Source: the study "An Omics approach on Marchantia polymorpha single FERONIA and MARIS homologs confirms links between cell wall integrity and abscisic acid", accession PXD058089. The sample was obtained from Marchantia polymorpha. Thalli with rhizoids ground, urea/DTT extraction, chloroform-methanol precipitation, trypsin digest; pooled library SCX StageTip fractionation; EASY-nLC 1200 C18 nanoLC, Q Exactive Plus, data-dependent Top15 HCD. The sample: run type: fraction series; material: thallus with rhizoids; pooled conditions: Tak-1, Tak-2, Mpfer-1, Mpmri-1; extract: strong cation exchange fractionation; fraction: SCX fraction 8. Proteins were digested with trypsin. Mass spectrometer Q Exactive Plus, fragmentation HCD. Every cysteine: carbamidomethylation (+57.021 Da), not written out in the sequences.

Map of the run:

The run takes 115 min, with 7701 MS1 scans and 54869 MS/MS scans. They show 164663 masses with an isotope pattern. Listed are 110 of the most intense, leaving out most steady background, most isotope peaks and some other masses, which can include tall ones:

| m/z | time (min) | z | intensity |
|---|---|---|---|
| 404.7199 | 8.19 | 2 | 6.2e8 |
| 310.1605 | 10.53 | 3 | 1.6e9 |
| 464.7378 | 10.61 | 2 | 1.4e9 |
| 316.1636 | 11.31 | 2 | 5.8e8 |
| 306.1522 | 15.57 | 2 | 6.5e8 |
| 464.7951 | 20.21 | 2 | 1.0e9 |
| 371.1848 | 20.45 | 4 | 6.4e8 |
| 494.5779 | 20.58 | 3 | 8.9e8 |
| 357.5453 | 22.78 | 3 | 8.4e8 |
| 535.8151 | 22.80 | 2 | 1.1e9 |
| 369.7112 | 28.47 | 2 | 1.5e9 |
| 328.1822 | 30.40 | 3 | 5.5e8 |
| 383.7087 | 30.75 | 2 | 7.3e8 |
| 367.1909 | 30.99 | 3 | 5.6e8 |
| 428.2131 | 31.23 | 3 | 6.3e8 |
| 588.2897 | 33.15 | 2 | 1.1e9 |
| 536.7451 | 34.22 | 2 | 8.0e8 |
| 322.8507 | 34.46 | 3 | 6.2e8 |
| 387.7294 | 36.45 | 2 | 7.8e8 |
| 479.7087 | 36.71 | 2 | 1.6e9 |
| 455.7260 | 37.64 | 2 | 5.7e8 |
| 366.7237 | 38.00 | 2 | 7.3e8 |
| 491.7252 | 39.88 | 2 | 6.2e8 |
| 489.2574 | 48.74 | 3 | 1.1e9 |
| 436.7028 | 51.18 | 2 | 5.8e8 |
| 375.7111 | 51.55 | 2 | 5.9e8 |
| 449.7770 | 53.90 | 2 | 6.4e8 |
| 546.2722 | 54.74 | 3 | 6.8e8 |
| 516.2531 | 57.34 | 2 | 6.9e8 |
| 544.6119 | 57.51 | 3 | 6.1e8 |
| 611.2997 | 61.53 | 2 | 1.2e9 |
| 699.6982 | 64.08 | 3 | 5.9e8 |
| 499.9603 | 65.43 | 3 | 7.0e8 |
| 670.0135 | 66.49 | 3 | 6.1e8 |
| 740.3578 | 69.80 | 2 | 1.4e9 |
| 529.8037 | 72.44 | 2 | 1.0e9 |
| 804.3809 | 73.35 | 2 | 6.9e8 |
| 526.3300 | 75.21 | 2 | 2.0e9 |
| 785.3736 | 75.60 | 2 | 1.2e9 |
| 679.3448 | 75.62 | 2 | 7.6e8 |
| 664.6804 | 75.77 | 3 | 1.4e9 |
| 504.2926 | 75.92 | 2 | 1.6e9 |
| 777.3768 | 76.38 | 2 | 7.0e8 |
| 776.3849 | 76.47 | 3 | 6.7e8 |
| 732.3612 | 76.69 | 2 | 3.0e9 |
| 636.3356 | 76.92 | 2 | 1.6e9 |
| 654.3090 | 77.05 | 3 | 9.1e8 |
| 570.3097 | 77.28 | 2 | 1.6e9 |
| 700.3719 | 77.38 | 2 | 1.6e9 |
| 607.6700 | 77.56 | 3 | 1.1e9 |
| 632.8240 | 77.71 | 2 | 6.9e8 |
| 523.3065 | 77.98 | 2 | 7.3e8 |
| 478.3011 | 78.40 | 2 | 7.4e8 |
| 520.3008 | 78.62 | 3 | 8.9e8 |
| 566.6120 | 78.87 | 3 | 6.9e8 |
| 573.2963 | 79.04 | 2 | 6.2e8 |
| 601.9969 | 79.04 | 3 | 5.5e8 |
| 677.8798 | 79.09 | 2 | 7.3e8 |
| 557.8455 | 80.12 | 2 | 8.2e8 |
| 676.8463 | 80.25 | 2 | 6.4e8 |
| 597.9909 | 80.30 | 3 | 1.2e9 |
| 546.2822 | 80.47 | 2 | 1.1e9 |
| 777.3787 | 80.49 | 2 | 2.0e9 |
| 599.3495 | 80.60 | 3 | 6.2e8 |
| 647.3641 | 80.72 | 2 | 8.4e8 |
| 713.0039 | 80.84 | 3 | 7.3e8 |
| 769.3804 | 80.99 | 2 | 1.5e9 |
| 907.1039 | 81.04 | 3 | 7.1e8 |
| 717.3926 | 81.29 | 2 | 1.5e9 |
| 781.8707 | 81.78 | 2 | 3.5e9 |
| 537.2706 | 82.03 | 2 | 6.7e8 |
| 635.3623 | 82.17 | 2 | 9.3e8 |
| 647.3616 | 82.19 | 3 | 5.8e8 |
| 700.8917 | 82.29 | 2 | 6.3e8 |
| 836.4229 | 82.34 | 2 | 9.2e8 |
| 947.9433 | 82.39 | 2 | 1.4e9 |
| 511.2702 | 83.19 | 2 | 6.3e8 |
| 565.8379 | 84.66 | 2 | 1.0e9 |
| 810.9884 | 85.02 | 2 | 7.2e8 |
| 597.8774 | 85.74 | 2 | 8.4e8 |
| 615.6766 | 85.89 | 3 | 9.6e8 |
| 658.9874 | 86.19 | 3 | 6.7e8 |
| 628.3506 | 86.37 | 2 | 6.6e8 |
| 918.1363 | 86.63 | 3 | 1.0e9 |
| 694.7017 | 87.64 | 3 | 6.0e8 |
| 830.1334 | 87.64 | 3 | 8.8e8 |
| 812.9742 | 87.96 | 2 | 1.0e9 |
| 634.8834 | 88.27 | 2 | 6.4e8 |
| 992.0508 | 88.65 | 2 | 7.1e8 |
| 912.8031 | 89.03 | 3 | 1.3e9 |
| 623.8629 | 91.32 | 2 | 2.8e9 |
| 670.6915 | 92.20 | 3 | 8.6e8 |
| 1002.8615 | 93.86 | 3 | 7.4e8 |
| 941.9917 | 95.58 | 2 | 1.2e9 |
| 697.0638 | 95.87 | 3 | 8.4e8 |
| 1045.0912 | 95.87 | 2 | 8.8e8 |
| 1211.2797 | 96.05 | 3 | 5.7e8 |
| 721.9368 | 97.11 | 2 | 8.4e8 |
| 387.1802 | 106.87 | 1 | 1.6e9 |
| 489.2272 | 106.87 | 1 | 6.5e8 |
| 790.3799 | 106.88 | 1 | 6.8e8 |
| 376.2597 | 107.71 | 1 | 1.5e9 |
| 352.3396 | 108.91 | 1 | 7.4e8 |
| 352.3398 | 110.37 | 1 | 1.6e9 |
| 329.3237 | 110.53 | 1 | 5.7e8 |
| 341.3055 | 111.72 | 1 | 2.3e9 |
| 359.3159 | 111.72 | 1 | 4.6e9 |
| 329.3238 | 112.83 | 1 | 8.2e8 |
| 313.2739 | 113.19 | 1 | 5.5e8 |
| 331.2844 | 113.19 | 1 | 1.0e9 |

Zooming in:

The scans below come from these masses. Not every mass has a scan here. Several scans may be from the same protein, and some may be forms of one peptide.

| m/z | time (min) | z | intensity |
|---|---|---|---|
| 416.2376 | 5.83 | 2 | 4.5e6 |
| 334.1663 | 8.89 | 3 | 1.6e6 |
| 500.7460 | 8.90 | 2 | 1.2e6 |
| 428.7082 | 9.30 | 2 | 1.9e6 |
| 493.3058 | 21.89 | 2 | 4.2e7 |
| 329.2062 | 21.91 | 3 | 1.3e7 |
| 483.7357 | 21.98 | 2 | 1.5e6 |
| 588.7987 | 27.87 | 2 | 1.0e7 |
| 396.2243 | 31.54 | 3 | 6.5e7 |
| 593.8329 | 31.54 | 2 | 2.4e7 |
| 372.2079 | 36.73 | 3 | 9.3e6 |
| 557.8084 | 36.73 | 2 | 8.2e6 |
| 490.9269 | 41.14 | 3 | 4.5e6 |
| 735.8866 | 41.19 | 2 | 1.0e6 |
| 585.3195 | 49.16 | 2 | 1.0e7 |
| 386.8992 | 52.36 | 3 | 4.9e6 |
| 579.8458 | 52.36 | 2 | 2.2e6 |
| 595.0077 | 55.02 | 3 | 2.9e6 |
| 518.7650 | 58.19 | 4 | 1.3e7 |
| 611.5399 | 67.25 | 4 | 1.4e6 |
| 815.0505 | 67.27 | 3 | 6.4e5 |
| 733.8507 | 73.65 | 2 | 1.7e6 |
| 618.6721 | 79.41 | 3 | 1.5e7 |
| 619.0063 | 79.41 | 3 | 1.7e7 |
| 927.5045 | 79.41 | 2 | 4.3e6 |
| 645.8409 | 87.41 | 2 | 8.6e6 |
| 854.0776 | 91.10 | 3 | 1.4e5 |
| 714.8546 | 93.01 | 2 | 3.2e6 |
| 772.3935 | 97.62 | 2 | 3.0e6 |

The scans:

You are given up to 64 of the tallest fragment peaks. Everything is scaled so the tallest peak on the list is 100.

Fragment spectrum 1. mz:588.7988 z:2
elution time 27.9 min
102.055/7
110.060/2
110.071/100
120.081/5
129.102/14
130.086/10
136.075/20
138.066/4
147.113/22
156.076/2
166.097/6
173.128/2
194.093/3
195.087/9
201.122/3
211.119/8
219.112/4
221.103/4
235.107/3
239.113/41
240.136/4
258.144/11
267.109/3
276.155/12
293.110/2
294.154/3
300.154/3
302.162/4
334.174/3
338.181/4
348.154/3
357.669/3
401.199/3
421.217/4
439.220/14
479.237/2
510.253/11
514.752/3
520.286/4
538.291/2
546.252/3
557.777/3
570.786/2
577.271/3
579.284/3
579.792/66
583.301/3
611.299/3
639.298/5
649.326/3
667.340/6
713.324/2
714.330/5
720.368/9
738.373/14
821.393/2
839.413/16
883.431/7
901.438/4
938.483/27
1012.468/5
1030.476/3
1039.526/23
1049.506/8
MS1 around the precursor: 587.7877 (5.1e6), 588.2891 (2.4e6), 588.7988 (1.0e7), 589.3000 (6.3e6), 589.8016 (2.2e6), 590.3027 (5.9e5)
Fragment ions: 147.113 -> y1; 276.155 -> y2; 439.220 -> y3; 510.253 -> y4; 639.298 -> y5; 839.413 -> y7; 938.483 -> y8; 1039.526 -> y9; 239.113 -> b2; 338.181 -> b3; 538.291 -> b5; 667.340 -> b6; 334.174 -> b6++; 738.373 -> b7; 901.438 -> b8; 1030.476 -> b9; 129.102 -> y1-H2O; 130.086 -> y1-NH3; 258.144 -> y2-H2O; 821.393 -> y7-H2O; 221.103 -> b2-H2O; 421.217 -> b4-H2O; 520.286 -> b5-H2O; 649.326 -> b6-H2O; 720.368 -> b7-H2O; 883.431 -> b8-H2O; 1012.468 -> b9-H2O; 211.119 -> a2; 579.792 -> parent-H2O++; 173.128 -> int(TV-CO); 201.122 -> int(TV); 235.107 -> int(AY); 293.110 -> int(YE); 300.154 -> int(VEA); 401.199 -> int(TVEA); 102.055 -> imm. E; 110.071 -> imm. H; 136.075 -> imm. Y
Putative IDs:
#1 HTVTVEAYEK (confidence 99%)

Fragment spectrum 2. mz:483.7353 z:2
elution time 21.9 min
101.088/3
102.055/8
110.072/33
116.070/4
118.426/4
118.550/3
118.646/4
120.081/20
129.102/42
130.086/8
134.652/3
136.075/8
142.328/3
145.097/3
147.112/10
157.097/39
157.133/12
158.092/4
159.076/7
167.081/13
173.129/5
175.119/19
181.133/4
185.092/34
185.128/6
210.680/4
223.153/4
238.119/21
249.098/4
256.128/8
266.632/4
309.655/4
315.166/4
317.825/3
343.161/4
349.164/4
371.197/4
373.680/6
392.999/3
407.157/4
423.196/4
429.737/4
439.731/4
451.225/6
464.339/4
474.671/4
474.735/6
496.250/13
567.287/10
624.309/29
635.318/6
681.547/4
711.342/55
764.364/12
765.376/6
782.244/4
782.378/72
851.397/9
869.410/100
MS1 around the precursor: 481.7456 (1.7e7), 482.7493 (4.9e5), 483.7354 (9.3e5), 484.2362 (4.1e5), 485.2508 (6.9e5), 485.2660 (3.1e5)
Fragment ions: 175.119 -> y1; 496.250 -> y4; 567.287 -> y5; 624.309 -> y6; 711.342 -> y7; 782.378 -> y8; 869.410 -> y9; 185.092 -> b2; 256.128 -> b3; 343.161 -> b4; 158.092 -> y1-NH3; 764.364 -> y8-H2O; 851.397 -> y9-H2O; 167.081 -> b2-H2O; 238.119 -> b3-H2O; 157.097 -> a2; 315.166 -> a4; 159.076 -> int(SA); 120.081 -> imm. F
Putative IDs:
#1 PSASGASSFR (confidence 99%)

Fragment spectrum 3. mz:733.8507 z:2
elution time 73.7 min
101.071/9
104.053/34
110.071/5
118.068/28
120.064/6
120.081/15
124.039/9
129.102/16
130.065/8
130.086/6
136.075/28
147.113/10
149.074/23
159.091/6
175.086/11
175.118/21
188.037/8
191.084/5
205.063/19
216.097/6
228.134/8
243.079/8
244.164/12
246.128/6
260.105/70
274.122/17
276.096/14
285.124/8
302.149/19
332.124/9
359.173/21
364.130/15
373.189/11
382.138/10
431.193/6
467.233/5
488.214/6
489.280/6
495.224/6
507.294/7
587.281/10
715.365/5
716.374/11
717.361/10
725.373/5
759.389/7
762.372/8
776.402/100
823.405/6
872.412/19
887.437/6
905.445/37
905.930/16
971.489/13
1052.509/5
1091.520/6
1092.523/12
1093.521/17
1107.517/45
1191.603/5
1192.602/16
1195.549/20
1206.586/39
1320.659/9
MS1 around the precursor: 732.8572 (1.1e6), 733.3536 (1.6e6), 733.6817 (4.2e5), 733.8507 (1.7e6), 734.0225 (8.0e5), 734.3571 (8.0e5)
Fragment ions: 147.113 -> y1; 244.164 -> y2; 872.412 -> y8; 971.489 -> y9; 382.138 -> b3; 495.224 -> b4; 129.102 -> y1-H2O; 130.086 -> y1-NH3; 364.130 -> b3-H2O; 191.084 -> a2; 467.233 -> a4; 104.053 -> imm. M; 136.075 -> imm. Y
Putative IDs:
#1 MSYLVGYGTSYPK at M+1 (confidence 65%)

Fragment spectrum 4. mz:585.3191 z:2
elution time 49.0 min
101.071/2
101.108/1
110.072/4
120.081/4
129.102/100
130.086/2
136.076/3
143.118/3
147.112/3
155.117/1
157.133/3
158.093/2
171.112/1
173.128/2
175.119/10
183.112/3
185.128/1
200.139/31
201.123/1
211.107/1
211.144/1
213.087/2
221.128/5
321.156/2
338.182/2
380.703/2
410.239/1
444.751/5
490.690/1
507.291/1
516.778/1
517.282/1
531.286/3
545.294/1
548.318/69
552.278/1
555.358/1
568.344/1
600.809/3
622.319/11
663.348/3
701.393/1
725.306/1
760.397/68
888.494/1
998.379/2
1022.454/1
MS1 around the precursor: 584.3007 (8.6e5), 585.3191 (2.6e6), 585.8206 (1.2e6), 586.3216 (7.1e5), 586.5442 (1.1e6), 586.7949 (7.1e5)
Fragment ions: 175.119 -> y1; 338.182 -> y2; 548.318 -> y4; 663.348 -> y5; 760.397 -> y6; 380.703 -> y6++; 888.494 -> y7; 444.751 -> y7++; 211.107 -> b2; 410.239 -> b4; 507.291 -> b5; 622.319 -> b6; 158.093 -> y1-NH3; 321.156 -> y2-NH3; 531.286 -> y4-NH3; 183.112 -> a2; 143.118 -> int(VA-CO); 171.112 -> int(VA); 200.139 -> int(AK); 211.144 -> int(PI); 213.087 -> int(PD); 101.071 -> imm. Q; 101.108 -> imm. K; 136.076 -> imm. Y
Putative IDs:
#1 [-17.0265]-QVAKPDPIYR (confidence 99%)

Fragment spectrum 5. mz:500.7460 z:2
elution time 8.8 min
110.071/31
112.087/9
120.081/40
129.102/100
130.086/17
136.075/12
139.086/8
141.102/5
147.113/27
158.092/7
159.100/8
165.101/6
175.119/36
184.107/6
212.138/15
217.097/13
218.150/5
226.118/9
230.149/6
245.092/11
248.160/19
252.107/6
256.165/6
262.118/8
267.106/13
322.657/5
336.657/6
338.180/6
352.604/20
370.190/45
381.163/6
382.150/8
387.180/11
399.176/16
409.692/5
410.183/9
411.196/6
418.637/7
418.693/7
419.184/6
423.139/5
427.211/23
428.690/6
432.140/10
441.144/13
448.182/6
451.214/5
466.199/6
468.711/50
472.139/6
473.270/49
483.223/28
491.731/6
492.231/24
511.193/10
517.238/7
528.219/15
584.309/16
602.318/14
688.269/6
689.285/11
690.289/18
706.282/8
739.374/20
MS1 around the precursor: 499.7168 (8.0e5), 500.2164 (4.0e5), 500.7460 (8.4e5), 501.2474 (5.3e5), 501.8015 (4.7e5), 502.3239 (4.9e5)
Fragment ions: 147.113 -> y1; 248.160 -> y2; 473.270 -> y4; 602.318 -> y5; 739.374 -> y6; 370.190 -> y6++; 427.211 -> y7++; 262.118 -> b2; 399.176 -> b3; 528.219 -> b4; 129.102 -> y1-H2O; 130.086 -> y1-NH3; 230.149 -> y2-H2O; 584.309 -> y5-H2O; 245.092 -> b2-NH3; 381.163 -> b3-H2O; 382.150 -> b3-NH3; 511.193 -> b4-NH3; 419.184 -> b7-NH3++; 492.231 -> parent-NH3++; 226.118 -> int(PQ); 252.107 -> int(NH); 267.106 -> int(HE); 110.071 -> imm. H; 120.081 -> imm. F
Putative IDs:
#1 FNHEPQTK (confidence 99%)

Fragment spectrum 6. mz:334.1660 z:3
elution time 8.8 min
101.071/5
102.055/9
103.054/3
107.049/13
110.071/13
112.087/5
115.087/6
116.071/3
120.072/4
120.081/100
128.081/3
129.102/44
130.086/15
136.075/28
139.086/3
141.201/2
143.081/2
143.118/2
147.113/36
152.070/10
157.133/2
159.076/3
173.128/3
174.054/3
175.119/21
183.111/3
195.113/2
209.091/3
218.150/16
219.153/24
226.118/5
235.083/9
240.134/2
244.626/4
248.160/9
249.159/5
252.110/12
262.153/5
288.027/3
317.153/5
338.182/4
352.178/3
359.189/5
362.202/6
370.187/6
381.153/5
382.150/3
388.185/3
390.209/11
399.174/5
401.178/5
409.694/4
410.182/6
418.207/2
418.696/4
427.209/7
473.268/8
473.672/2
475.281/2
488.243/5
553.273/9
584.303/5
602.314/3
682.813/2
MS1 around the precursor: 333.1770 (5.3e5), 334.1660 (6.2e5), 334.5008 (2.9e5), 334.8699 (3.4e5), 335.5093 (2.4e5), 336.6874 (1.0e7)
Same neutral mass as scan 5, at another charge and at about the same time. Shared peaks include scan 5's b3, y1, y2, y4, y5, y6++ and y7++.
Fragment ions: 147.113 -> y1; 248.160 -> y2; 473.268 -> y4; 602.314 -> y5; 370.187 -> y6++; 427.209 -> y7++; 399.174 -> b3; 129.102 -> y1-H2O; 130.086 -> y1-NH3; 116.071 -> y2-NH3++; 359.189 -> y3-NH3; 584.303 -> y5-H2O; 418.207 -> y7-H2O++; 418.696 -> y7-NH3++; 382.150 -> b3-NH3; 226.118 -> int(PQ); 101.071 -> imm. Q; 102.055 -> imm. E; 110.071 -> imm. H; 120.081 -> imm. F
Putative IDs:
#1 FNHEPQTK (confidence 99%)

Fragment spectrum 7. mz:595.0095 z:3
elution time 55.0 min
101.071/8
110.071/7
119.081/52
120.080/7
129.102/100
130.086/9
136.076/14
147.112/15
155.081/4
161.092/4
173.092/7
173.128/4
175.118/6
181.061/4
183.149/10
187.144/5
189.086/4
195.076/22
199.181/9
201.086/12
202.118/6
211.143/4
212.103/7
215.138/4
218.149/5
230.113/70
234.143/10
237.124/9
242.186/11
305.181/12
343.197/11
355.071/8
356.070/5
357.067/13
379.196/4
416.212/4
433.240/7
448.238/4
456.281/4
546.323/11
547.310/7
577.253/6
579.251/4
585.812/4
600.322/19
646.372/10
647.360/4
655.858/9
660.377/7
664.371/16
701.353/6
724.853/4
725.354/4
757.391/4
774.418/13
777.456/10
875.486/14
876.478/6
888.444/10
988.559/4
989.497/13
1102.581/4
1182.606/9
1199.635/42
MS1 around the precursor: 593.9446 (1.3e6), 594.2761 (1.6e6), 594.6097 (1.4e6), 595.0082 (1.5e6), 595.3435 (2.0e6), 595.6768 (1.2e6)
Fragment ions: 147.112 -> y1; 234.143 -> y2; 305.181 -> y3; 433.240 -> y4; 546.323 -> y5; 888.444 -> y8; 989.497 -> y9; 1102.581 -> y10; 1199.635 -> y11; 600.322 -> y11++; 664.371 -> y12++; 777.456 -> y14++; 230.113 -> b2; 343.197 -> b3; 456.281 -> b4; 129.102 -> y1-H2O; 130.086 -> y1-NH3; 416.212 -> y4-NH3; 379.196 -> y7-NH3++; 1182.606 -> y11-NH3; 655.858 -> y12-NH3++; 212.103 -> b2-H2O; 202.118 -> a2; 183.149 -> int(PI-CO); 187.144 -> int(IT-CO); 211.143 -> int(PI); 215.138 -> int(IT); 242.186 -> int(LK); 101.071 -> imm. Q
Putative IDs:
#1 TQLLKPITNNNLQASK (confidence 99%)

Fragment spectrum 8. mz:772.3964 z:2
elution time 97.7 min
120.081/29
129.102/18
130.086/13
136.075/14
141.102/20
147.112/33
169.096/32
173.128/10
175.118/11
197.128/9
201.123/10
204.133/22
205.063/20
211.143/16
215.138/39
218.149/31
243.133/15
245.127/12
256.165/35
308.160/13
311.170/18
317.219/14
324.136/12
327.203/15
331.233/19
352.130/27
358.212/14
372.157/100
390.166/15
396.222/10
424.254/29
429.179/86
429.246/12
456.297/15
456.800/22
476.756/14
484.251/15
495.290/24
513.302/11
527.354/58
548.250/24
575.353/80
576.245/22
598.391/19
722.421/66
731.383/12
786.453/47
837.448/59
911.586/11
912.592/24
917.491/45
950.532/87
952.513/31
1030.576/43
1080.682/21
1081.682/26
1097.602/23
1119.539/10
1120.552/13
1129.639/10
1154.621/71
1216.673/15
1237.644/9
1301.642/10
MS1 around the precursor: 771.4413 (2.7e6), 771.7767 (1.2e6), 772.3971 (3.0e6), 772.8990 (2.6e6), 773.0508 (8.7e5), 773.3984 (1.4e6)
Fragment ions: 147.112 -> y1; 218.149 -> y2; 331.233 -> y3; 575.353 -> y5; 722.421 -> y6; 837.448 -> y7; 950.532 -> y8; 1097.602 -> y9; 1154.621 -> y10; 243.133 -> b2; 390.166 -> b3; 129.102 -> y1-H2O; 130.086 -> y1-NH3; 201.123 -> y2-NH3; 372.157 -> b3-H2O; 429.179 -> b4-H2O; 576.245 -> b5-H2O; 215.138 -> a2; 205.063 -> int(M[+15.9949]G); 245.127 -> int(FP); 352.130 -> int(M[+15.9949]GF); 358.212 -> int(PFL); 429.246 -> int(PFLA); 120.081 -> imm. F
Putative IDs:
#1 ELM[+15.9949]GFLDFPFLAK (confidence 99%)

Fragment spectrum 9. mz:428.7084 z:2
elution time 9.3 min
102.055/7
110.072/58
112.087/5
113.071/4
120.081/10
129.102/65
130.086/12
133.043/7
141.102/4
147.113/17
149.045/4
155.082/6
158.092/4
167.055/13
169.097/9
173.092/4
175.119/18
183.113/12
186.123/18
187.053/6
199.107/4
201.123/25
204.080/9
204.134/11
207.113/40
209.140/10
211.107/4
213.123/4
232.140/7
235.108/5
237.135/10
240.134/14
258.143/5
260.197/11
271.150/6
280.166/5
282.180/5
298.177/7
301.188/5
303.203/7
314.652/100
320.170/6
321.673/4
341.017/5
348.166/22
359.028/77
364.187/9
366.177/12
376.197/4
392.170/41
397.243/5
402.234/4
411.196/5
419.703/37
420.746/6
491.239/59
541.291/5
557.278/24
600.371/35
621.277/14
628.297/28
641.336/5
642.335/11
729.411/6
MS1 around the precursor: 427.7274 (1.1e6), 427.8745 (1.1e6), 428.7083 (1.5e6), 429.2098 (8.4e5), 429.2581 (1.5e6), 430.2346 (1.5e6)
Fragment ions: 175.119 -> y1; 232.140 -> y2; 392.170 -> y3; 491.239 -> y4; 628.297 -> y5; 314.652 -> y5++; 364.187 -> y6++; 366.177 -> b3; 158.092 -> y1-NH3; 211.107 -> b2-H2O; 348.166 -> b3-H2O; 102.055 -> a1; 201.123 -> a2; 419.703 -> parent-H2O++; 209.140 -> int(VH-CO); 237.135 -> int(VH); 110.072 -> imm. H; 112.087 -> imm. R-NH3; 133.043 -> imm. C(cam)
Putative IDs:
#1 EVHVCGR (confidence 99%)

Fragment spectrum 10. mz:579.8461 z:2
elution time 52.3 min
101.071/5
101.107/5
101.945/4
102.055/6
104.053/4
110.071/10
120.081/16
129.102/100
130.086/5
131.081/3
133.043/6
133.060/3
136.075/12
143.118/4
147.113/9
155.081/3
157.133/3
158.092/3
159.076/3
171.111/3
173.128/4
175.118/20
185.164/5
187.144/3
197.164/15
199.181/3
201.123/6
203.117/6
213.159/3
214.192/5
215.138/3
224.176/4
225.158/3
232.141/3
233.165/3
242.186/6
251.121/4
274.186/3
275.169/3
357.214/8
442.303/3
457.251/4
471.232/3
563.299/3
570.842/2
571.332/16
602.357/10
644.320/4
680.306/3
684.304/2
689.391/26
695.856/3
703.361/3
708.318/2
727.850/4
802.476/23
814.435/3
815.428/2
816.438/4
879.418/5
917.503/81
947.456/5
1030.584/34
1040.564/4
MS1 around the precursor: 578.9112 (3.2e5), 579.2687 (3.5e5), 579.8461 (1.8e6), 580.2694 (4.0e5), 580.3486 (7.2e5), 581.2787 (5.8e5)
Fragment ions: 175.118 -> y1; 274.186 -> y2; 602.357 -> y5; 689.391 -> y6; 802.476 -> y7; 917.503 -> y8; 1030.584 -> y9; 242.186 -> b2; 357.214 -> b3; 158.092 -> y1-NH3; 224.176 -> b2-H2O; 225.158 -> b2-NH3; 101.107 -> a1; 214.192 -> a2; 570.842 -> parent-H2O++; 571.332 -> parent-NH3++; 173.128 -> int(LS-CO); 185.164 -> int(IV-CO); 201.123 -> int(LS); 213.159 -> int(IV); 101.071 -> imm. Q
Putative IDs:
#1 KIDLSSQIVR (confidence 99%)

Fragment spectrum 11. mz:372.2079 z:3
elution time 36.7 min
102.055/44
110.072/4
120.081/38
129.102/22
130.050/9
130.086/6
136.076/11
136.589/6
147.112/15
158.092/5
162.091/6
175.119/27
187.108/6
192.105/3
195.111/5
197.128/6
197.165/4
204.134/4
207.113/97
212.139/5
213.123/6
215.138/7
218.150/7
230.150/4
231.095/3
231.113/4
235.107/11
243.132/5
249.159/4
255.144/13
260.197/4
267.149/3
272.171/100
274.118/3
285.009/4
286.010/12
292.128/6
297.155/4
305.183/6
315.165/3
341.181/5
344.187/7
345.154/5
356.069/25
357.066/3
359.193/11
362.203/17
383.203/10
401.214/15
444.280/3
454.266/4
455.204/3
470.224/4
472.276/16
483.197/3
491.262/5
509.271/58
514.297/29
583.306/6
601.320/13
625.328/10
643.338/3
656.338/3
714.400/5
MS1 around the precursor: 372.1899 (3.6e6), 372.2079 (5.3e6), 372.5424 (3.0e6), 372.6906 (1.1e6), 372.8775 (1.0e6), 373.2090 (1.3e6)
Fragment ions: 175.119 -> y1; 272.171 -> y2; 136.589 -> y2++; 401.214 -> y3; 514.297 -> y4; 643.338 -> y5; 230.150 -> b2; 359.193 -> b3; 472.276 -> b4; 601.320 -> b5; 714.400 -> b6; 158.092 -> y1-NH3; 255.144 -> y2-NH3; 383.203 -> y3-H2O; 192.105 -> y3-H2O++; 625.328 -> y5-H2O; 212.139 -> b2-H2O; 213.123 -> b2-NH3; 341.181 -> b3-H2O; 454.266 -> b4-H2O; 583.306 -> b5-H2O; 444.280 -> a4; 102.055 -> imm. E
Putative IDs:
#1 KTELELEPR (confidence 99%)
Likely interfering peptide: SFFGSAK, 2+, precursor 372.19. Ions: 147.112 -> y1; 218.150 -> y2; 235.107 -> b2; 305.183 -> y3; 362.203 -> y4; 509.271 -> y5; 656.338 -> y6

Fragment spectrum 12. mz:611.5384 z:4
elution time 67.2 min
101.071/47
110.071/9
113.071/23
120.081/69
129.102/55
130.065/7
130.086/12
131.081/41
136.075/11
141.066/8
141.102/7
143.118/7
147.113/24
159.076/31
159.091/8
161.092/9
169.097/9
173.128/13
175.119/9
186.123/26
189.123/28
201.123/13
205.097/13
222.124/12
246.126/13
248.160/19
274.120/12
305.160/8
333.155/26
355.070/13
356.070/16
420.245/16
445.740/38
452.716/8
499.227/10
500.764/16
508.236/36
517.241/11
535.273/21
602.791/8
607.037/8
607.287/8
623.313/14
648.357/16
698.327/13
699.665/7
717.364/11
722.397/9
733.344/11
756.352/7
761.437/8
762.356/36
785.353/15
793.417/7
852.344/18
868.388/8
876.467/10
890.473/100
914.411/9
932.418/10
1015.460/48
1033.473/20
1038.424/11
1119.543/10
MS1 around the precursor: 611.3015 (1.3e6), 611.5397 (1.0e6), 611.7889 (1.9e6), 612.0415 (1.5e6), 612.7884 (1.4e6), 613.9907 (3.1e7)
Fragment ions: 147.113 -> y1; 248.160 -> y2; 420.245 -> y4; 535.273 -> y5; 648.357 -> y6; 761.437 -> y7; 876.467 -> y8; 1119.543 -> y10; 717.364 -> y12++; 607.287 -> y15+++; 699.665 -> y17+++; 733.344 -> y18+++; 762.356 -> y19+++; 159.076 -> b2; 129.102 -> y1-H2O; 130.086 -> y1-NH3; 141.066 -> b2-H2O; 131.081 -> a2; 607.037 -> parent-H2O++++; 101.071 -> imm. Q; 136.075 -> imm. Y; 159.091 -> imm. W
Putative IDs:
#1 GTSTNYRDDWKDQDLLDTATK (confidence 99%)

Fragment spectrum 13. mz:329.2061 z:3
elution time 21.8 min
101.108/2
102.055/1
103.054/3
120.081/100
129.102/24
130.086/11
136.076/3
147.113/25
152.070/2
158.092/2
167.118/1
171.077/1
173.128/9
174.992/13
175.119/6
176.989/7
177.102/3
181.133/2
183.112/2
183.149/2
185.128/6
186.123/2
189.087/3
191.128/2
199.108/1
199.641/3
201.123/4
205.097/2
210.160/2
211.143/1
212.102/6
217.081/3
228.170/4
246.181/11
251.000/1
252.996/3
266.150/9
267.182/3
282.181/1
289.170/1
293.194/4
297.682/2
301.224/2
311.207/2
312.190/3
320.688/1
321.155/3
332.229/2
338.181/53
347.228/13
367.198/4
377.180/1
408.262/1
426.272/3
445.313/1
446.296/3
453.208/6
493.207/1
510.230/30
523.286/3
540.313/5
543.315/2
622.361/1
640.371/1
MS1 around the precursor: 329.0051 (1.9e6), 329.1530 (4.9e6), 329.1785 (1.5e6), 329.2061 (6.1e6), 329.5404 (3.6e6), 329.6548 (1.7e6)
Fragment ions: 147.113 -> y1; 246.181 -> y2; 347.228 -> y3; 446.296 -> y4; 228.170 -> b2; 426.272 -> b4; 540.313 -> b5; 129.102 -> y1-H2O; 130.086 -> y1-NH3; 543.315 -> y5-NH3; 640.371 -> y6-NH3; 320.688 -> y6-NH3++; 210.160 -> b2-H2O; 211.143 -> b2-NH3; 311.207 -> b3-H2O; 312.190 -> b3-NH3; 408.262 -> b4-H2O; 523.286 -> b5-NH3; 622.361 -> b6-NH3; 101.108 -> a1; 301.224 -> a3
Putative IDs:
#1 KVTPNVTVK (confidence 99%)

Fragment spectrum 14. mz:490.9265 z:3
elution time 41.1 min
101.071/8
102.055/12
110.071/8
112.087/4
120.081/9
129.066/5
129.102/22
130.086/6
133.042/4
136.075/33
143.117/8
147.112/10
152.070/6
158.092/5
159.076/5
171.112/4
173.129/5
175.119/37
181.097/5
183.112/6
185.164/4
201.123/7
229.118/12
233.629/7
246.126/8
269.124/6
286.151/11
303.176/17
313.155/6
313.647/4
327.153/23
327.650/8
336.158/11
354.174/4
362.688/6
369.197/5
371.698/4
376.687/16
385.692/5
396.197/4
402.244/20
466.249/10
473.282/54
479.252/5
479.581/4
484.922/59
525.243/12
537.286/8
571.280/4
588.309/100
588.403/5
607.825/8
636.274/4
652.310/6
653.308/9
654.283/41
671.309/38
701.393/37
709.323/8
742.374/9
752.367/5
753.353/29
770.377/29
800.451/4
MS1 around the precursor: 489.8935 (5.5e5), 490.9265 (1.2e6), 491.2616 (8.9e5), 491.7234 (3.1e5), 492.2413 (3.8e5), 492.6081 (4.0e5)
Fragment ions: 175.119 -> y1; 303.176 -> y2; 402.244 -> y3; 473.282 -> y4; 588.309 -> y5; 701.393 -> y6; 607.825 -> y10++; 671.309 -> b5; 336.158 -> b5++; 770.377 -> b6; 385.692 -> b6++; 158.092 -> y1-NH3; 286.151 -> y2-NH3; 571.280 -> y5-NH3; 396.197 -> b3-NH3; 525.243 -> b4-NH3; 654.283 -> b5-NH3; 327.153 -> b5-H2O++; 752.367 -> b6-H2O; 753.353 -> b6-NH3; 376.687 -> b6-H2O++; 101.071 -> a1; 484.922 -> parent-H2O+++; 143.117 -> int(AV-CO); 171.112 -> int(AV); 201.123 -> int(EV-CO); 229.118 -> int(EV); 102.055 -> imm. E; 112.087 -> imm. R-NH3
Putative IDs:
#1 QQREEVLDAVQR (confidence 99%)

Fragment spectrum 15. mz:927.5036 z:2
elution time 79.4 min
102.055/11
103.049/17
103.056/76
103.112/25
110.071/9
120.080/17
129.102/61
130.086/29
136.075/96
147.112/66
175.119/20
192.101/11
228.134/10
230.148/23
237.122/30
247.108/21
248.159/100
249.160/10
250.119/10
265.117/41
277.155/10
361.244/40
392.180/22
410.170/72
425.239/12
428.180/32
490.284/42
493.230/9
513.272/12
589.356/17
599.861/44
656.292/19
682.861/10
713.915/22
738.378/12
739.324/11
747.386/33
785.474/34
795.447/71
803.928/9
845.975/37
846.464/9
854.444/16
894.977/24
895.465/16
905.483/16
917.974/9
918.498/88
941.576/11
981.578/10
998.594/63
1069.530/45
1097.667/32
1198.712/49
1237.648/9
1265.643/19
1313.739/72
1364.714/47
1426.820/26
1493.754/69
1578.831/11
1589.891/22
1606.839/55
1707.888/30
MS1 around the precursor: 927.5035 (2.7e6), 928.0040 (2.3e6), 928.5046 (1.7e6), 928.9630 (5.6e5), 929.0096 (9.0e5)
Fragment ions: 147.112 -> y1; 248.159 -> y2; 361.244 -> y3; 490.284 -> y4; 589.356 -> y5; 785.474 -> y7; 941.576 -> y8; 998.594 -> y9; 1097.667 -> y10; 1198.712 -> y11; 599.861 -> y11++; 1313.739 -> y12; 1426.820 -> y13; 713.915 -> y13++; 1589.891 -> y14; 795.447 -> y14++; 845.975 -> y15++; 265.117 -> b2; 428.180 -> b3; 656.292 -> b5; 1069.530 -> b9; 1265.643 -> b11; 1364.714 -> b12; 682.861 -> b12++; 1493.754 -> b13; 747.386 -> b13++; 1606.839 -> b14; 803.928 -> b14++; 1707.888 -> b15; 854.444 -> b15++; 129.102 -> y1-H2O; 130.086 -> y1-NH3; 230.148 -> y2-H2O; 981.578 -> y9-NH3; 247.108 -> b2-H2O; 410.170 -> b3-H2O; 739.324 -> b6-H2O; 738.378 -> b13-H2O++; 237.122 -> a2; 1237.648 -> a11; 918.498 -> parent-H2O++; 249.160 -> int(YL-CO); 277.155 -> int(YL); 392.180 -> int(YLD); 425.239 -> int(PVVE); 493.230 -> int(TYLD); 102.055 -> imm. E; 136.075 -> imm. Y
Putative IDs:
#1 YTYLDTVGRPVVELTK (confidence 99%)

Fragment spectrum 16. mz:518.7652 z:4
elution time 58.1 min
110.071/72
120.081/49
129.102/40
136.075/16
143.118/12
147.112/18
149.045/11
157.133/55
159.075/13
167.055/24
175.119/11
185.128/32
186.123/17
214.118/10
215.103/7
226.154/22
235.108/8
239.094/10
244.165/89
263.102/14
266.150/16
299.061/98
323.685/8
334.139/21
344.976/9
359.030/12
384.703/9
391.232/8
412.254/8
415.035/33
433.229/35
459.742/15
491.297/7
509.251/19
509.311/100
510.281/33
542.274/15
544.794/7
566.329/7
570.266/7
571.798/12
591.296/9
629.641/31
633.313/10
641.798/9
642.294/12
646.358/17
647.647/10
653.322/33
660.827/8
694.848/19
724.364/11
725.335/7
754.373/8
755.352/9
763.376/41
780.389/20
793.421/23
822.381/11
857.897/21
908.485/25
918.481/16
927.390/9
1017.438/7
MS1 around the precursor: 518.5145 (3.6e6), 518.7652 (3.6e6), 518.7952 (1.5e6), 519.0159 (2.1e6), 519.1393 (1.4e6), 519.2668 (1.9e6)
Fragment ions: no assignments
Putative IDs: no peptide assigned

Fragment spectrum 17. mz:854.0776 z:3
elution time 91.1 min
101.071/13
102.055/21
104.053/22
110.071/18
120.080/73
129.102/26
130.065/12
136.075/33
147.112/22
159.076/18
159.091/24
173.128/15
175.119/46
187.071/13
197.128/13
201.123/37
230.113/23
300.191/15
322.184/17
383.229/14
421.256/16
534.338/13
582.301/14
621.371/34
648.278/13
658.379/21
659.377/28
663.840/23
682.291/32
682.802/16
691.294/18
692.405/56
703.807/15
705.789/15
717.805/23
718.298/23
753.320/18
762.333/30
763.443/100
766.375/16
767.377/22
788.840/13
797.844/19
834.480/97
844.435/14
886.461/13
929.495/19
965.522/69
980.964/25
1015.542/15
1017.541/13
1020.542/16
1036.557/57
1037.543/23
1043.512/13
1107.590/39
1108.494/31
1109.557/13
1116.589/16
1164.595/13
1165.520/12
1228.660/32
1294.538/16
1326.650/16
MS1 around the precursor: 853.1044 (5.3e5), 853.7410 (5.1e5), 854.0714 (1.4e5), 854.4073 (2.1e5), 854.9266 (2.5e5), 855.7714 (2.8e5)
Fragment ions: 175.119 -> y1; 322.184 -> y2; 421.256 -> y3; 534.338 -> y4; 621.371 -> y5; 692.405 -> y6; 763.443 -> y7; 834.480 -> y8; 965.522 -> y9; 1036.557 -> y10; 1107.590 -> y11; 1108.494 -> b11; 1165.520 -> b12; 1294.538 -> b13; 691.294 -> b14++; 762.333 -> b16++; 797.844 -> b17++; 980.964 -> y21-NH3++; 682.291 -> b14-H2O++; 717.805 -> b15-H2O++; 753.320 -> b16-H2O++; 788.840 -> b17-H2O++; 201.123 -> a2; 159.076 -> int(SA); 187.071 -> int(GE); 230.113 -> int(SAA); 300.191 -> int(SLV); 102.055 -> imm. E; 104.053 -> imm. M; 110.071 -> imm. H; 120.080 -> imm. F
Putative IDs:
#1 LDSEHPGSDVAGESAAAMAAASLVFR at M+1 (confidence 99%)

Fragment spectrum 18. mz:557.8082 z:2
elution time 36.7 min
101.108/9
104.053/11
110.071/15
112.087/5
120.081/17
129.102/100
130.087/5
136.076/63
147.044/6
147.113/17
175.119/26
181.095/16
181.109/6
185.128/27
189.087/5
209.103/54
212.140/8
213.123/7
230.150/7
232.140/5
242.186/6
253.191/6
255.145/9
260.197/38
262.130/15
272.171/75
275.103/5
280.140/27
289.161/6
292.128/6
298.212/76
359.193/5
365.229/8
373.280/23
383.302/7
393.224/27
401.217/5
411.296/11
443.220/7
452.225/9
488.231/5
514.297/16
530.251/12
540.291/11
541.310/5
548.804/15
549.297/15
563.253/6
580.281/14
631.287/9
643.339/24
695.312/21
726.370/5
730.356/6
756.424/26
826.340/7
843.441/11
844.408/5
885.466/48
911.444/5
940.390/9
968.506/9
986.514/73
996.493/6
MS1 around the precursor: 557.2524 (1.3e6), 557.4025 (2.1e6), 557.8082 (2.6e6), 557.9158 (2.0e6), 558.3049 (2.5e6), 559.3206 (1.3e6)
Same neutral mass as scan 11, at another charge and at about the same time. The peaks in common include scan 11's b2, b3, y1, y2, y3, y4 and y5.
Fragment ions: 175.119 -> y1; 272.171 -> y2; 401.217 -> y3; 514.297 -> y4; 643.339 -> y5; 756.424 -> y6; 885.466 -> y7; 986.514 -> y8; 230.150 -> b2; 359.193 -> b3; 843.441 -> b7; 255.145 -> y2-NH3; 968.506 -> y8-H2O; 212.140 -> b2-H2O; 213.123 -> b2-NH3; 101.108 -> a1; 548.804 -> parent-H2O++; 549.297 -> parent-NH3++; 112.087 -> imm. R-NH3
Putative IDs:
#1 KTELELEPR (confidence 99%)

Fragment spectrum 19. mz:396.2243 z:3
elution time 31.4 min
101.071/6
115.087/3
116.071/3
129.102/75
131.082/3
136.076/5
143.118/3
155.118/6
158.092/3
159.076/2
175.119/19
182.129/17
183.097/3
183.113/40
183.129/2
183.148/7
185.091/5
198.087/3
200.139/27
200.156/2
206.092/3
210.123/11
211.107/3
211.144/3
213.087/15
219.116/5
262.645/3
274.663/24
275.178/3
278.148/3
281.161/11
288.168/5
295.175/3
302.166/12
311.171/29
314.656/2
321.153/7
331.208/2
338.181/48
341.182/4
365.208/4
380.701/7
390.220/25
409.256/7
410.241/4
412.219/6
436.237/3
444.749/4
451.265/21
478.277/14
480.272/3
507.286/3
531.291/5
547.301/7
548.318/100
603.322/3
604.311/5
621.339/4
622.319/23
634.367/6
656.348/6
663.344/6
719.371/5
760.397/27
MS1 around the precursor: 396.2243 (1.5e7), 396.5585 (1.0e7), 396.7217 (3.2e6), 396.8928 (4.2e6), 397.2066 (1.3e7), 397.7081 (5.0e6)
Relative to scan 4, the neutral mass is about 17.03 Da heavier. The peaks in common include that scan's y1, y2, y4, y5, y6, y6++ and y7++.
Fragment ions: 175.119 -> y1; 338.181 -> y2; 451.265 -> y3; 548.318 -> y4; 274.663 -> y4++; 663.344 -> y5; 760.397 -> y6; 380.701 -> y6++; 444.749 -> y7++; 480.272 -> y8++; 158.092 -> y1-NH3; 321.153 -> y2-NH3; 531.291 -> y4-NH3; 436.237 -> y7-NH3++; 210.123 -> b2-H2O; 211.107 -> b2-NH3; 281.161 -> b3-H2O; 409.256 -> b4-H2O; 410.241 -> b4-NH3; 507.286 -> b5-NH3; 621.339 -> b6-H2O; 622.319 -> b6-NH3; 311.171 -> b6-H2O++; 719.371 -> b7-NH3; 101.071 -> a1; 200.139 -> a2; 390.220 -> parent-H2O+++; 183.148 -> int(PI-CO); 185.091 -> int(PD-CO); 211.144 -> int(PI); 213.087 -> int(PD); 341.182 -> int(KPD); 412.219 -> int(AKPD); 136.076 -> imm. Y
Putative IDs:
#1 QVAKPDPIYR (confidence 99%)

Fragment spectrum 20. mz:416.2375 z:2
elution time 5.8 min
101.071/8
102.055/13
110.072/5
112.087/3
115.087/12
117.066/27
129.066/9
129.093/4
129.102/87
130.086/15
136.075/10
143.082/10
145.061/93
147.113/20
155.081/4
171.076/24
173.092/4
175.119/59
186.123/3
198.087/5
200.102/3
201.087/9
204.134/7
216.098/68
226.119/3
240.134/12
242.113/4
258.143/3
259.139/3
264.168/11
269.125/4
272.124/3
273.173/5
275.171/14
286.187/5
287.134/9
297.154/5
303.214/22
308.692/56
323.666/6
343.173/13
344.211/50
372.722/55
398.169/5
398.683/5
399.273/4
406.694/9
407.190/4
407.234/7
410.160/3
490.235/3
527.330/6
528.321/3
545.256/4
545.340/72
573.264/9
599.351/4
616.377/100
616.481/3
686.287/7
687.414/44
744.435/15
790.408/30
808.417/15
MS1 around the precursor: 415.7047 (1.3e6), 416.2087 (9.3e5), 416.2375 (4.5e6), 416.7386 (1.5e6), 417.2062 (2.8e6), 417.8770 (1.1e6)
Fragment ions: 175.119 -> y1; 303.214 -> y2; 545.340 -> y4; 273.173 -> y4++; 616.377 -> y5; 308.692 -> y5++; 687.414 -> y6; 344.211 -> y6++; 744.435 -> y7; 372.722 -> y7++; 145.061 -> b2; 216.098 -> b3; 287.134 -> b4; 286.187 -> y2-NH3; 399.273 -> y3-NH3; 527.330 -> y4-H2O; 264.168 -> y4-H2O++; 599.351 -> y5-NH3; 198.087 -> b3-H2O; 269.125 -> b4-H2O; 398.169 -> b5-H2O; 117.066 -> a2; 259.139 -> a4; 407.234 -> parent-H2O++; 101.071 -> int(GA-CO); 115.087 -> int(AA-CO); 129.066 -> int(GA); 143.082 -> int(AA); 173.092 -> int(AE-CO); 200.102 -> int(GAA); 201.087 -> int(AE); 272.124 -> int(AAE); 102.055 -> imm. E; 112.087 -> imm. R-NH3
Putative IDs:
#1 SGAAEIKR (confidence 99%)

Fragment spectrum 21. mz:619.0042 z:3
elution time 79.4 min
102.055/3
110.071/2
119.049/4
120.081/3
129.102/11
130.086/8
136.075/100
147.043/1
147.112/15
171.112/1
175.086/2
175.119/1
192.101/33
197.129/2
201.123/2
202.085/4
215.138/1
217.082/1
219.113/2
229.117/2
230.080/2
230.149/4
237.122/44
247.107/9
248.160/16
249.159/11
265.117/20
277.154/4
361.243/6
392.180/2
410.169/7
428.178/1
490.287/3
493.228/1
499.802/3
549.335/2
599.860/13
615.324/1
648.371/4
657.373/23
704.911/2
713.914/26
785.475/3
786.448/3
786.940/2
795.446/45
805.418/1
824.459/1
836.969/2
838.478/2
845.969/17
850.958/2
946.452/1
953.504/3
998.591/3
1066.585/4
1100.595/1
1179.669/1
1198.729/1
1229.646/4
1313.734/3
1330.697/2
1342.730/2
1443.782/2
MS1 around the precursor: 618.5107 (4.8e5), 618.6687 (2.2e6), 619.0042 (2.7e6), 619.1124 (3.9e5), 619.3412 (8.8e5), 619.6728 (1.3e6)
Fragment ions: 147.112 -> y1; 248.160 -> y2; 361.243 -> y3; 490.287 -> y4; 785.475 -> y7; 998.591 -> y9; 499.802 -> y9++; 549.335 -> y10++; 599.860 -> y11++; 1313.734 -> y12; 657.373 -> y12++; 713.914 -> y13++; 795.446 -> y14++; 845.969 -> y15++; 265.117 -> b2; 428.178 -> b3; 129.102 -> y1-H2O; 130.086 -> y1-NH3; 230.149 -> y2-H2O; 648.371 -> y12-H2O++; 704.911 -> y13-H2O++; 786.448 -> y14-H2O++; 786.940 -> y14-NH3++; 836.969 -> y15-H2O++; 247.107 -> b2-H2O; 410.169 -> b3-H2O; 237.122 -> a2; 197.129 -> int(PV); 201.123 -> int(TV); 215.138 -> int(LT); 217.082 -> int(DT); 229.117 -> int(LD); 249.159 -> int(YL-CO); 277.154 -> int(YL); 392.180 -> int(YLD); 493.228 -> int(TYLD); 102.055 -> imm. E; 136.075 -> imm. Y
Putative IDs:
#1 YTYLDTVGRPVVELTK at M+1 (confidence 99%)

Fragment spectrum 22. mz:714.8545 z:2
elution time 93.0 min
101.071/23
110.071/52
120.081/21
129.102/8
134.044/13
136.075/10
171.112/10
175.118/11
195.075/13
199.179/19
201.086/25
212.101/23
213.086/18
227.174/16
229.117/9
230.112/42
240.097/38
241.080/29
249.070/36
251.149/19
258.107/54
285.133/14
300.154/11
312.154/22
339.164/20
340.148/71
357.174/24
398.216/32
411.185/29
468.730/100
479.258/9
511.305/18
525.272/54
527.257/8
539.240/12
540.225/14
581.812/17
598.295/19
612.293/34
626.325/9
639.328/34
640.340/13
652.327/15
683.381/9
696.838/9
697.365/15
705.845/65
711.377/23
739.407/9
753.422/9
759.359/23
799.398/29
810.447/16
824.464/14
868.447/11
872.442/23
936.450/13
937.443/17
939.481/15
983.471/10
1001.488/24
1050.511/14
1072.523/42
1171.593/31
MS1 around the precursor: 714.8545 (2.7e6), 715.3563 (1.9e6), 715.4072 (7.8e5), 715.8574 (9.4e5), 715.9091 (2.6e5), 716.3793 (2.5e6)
Fragment ions: 134.044 -> y1; 249.070 -> y2; 612.293 -> y5; 759.359 -> y6; 872.442 -> y7; 1001.488 -> y8; 1072.523 -> y9; 1171.593 -> y10; 258.107 -> b2; 357.174 -> b3; 983.471 -> y8-H2O; 240.097 -> b2-H2O; 241.080 -> b2-NH3; 339.164 -> b3-H2O; 340.148 -> b3-NH3; 411.185 -> b4-NH3; 539.240 -> b5-H2O; 540.225 -> b5-NH3; 652.327 -> b6-H2O; 799.398 -> b7-H2O; 936.450 -> b8-H2O; 937.443 -> b8-NH3; 468.730 -> b8-H2O++; 1050.511 -> b9-NH3; 525.272 -> b9-H2O++; 581.812 -> b10-H2O++; 639.328 -> b11-H2O++; 101.071 -> a1; 230.112 -> a2; 705.845 -> parent-H2O++; 171.112 -> int(VA); 199.179 -> int(LL-CO); 201.086 -> int(AE); 227.174 -> int(LL); 229.117 -> int(EV); 251.149 -> int(HL); 285.133 -> int(FH); 300.154 -> int(EVA); 398.216 -> int(LFH); 479.258 -> int(HLLD); 527.257 -> int(ELFH); 110.071 -> imm. H; 120.081 -> imm. F
Putative IDs:
#1 QEVAELFHLLDD (confidence 99%)

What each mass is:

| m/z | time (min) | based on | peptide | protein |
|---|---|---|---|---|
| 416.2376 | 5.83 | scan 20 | SGAAEIKR | Flavin-containing monooxygenase (A0AAF6AUD6) |
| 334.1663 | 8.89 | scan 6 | FNHEPQTK | Flavin-containing monooxygenase (A0AAF6AUD6) |
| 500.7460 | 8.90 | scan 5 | FNHEPQTK | Flavin-containing monooxygenase (A0AAF6AUD6) |
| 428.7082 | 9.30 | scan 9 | EVHVCGR | Flavin-containing monooxygenase (A0AAF6AUD6) |
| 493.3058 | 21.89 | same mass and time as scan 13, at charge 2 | KVTPNVTVK | rps7 |
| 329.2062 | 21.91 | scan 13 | KVTPNVTVK | rps7 |
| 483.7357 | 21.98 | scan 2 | PSASGASSFR | Dolichyl-diphosphooligosaccharide--protein glycosyltransferase subunit 1 (A0A176W6K3) |
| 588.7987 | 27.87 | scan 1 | HTVTVEAYEK | Dolichyl-diphosphooligosaccharide--protein glycosyltransferase subunit 1 (A0A176W6K3) |
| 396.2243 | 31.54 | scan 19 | QVAKPDPIYR | rps7 |
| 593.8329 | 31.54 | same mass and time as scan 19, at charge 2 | QVAKPDPIYR | rps7 |
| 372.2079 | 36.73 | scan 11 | KTELELEPR | Dolichyl-diphosphooligosaccharide--protein glycosyltransferase subunit 1 (A0A176W6K3) |
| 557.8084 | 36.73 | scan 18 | KTELELEPR | Dolichyl-diphosphooligosaccharide--protein glycosyltransferase subunit 1 (A0A176W6K3) |
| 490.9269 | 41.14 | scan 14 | QQREEVLDAVQR | Dolichyl-diphosphooligosaccharide--protein glycosyltransferase subunit 1 (A0A176W6K3) |
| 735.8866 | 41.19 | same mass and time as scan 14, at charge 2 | QQREEVLDAVQR | Dolichyl-diphosphooligosaccharide--protein glycosyltransferase subunit 1 (A0A176W6K3) |
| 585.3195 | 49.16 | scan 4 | [-17.0265]-QVAKPDPIYR | rps7 |
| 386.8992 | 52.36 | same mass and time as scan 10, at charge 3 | KIDLSSQIVR | Dolichyl-diphosphooligosaccharide--protein glycosyltransferase subunit 1 (A0A176W6K3) |
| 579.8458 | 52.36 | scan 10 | KIDLSSQIVR | Dolichyl-diphosphooligosaccharide--protein glycosyltransferase subunit 1 (A0A176W6K3) |
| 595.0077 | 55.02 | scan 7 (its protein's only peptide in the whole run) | TQLLKPITNNNLQASK | Endoglucanase (A0A176VE45) (rests on one peptide) |
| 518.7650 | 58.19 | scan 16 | not assigned | - |
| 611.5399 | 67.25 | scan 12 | GTSTNYRDDWKDQDLLDTATK | Flavin-containing monooxygenase (A0AAF6AUD6) |
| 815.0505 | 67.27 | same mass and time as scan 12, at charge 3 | GTSTNYRDDWKDQDLLDTATK | Flavin-containing monooxygenase (A0AAF6AUD6) |
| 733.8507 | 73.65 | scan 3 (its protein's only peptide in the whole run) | MSYLVGYGTSYPK at M+1 (uncertain) | Endoglucanase (A0A176VE45), if the peptide is right (rests on one peptide) |
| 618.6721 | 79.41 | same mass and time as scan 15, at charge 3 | YTYLDTVGRPVVELTK | Dolichyl-diphosphooligosaccharide--protein glycosyltransferase subunit 1 (A0A176W6K3) |
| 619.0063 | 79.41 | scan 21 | YTYLDTVGRPVVELTK at M+1 | Dolichyl-diphosphooligosaccharide--protein glycosyltransferase subunit 1 (A0A176W6K3) |
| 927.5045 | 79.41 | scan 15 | YTYLDTVGRPVVELTK | Dolichyl-diphosphooligosaccharide--protein glycosyltransferase subunit 1 (A0A176W6K3) |
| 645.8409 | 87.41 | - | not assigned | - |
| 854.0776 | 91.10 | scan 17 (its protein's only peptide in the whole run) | LDSEHPGSDVAGESAAAMAAASLVFR at M+1 | Endoglucanase (A0A176VE45) (rests on one peptide) |
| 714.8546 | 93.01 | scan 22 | QEVAELFHLLDD | Dolichyl-diphosphooligosaccharide--protein glycosyltransferase subunit 1 (A0A176W6K3) |
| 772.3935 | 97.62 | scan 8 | ELM[+15.9949]GFLDFPFLAK | Flavin-containing monooxygenase (A0AAF6AUD6) |

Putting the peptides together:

- Scans 1, 2, 10, 11, 14, 15, 18, 21 and 22: 7 peptides of Dolichyl-diphosphooligosaccharide--protein glycosyltransferase subunit 1 (AXG93_4476s1080, A0A176W6K3). These scans cover residues 38-47, 271-280, 313-321, 399-414, 475-486, 572-581 and 604-615 of its 615 residues.
- Scans 4, 13 and 19: 2 peptides of Small ribosomal subunit protein uS7c (rps7, P06360). These scans cover residues 10-19 and 68-76 of its 155 residues.
- Scans 5, 6, 8, 9, 12 and 20: 5 peptides of Flavin-containing monooxygenase (Mp_1g26010, A0AAF6AUD6). These scans cover residues 88-95, 167-179, 248-255, 326-332 and 515-535 of its 549 residues.
- Scans 7 and 17: 2 peptides of Endoglucanase (AXG93_4751s1130, A0A176VE45). These scans cover residues 335-360 and 467-482 of its 680 residues. Scan 3 may belong here too.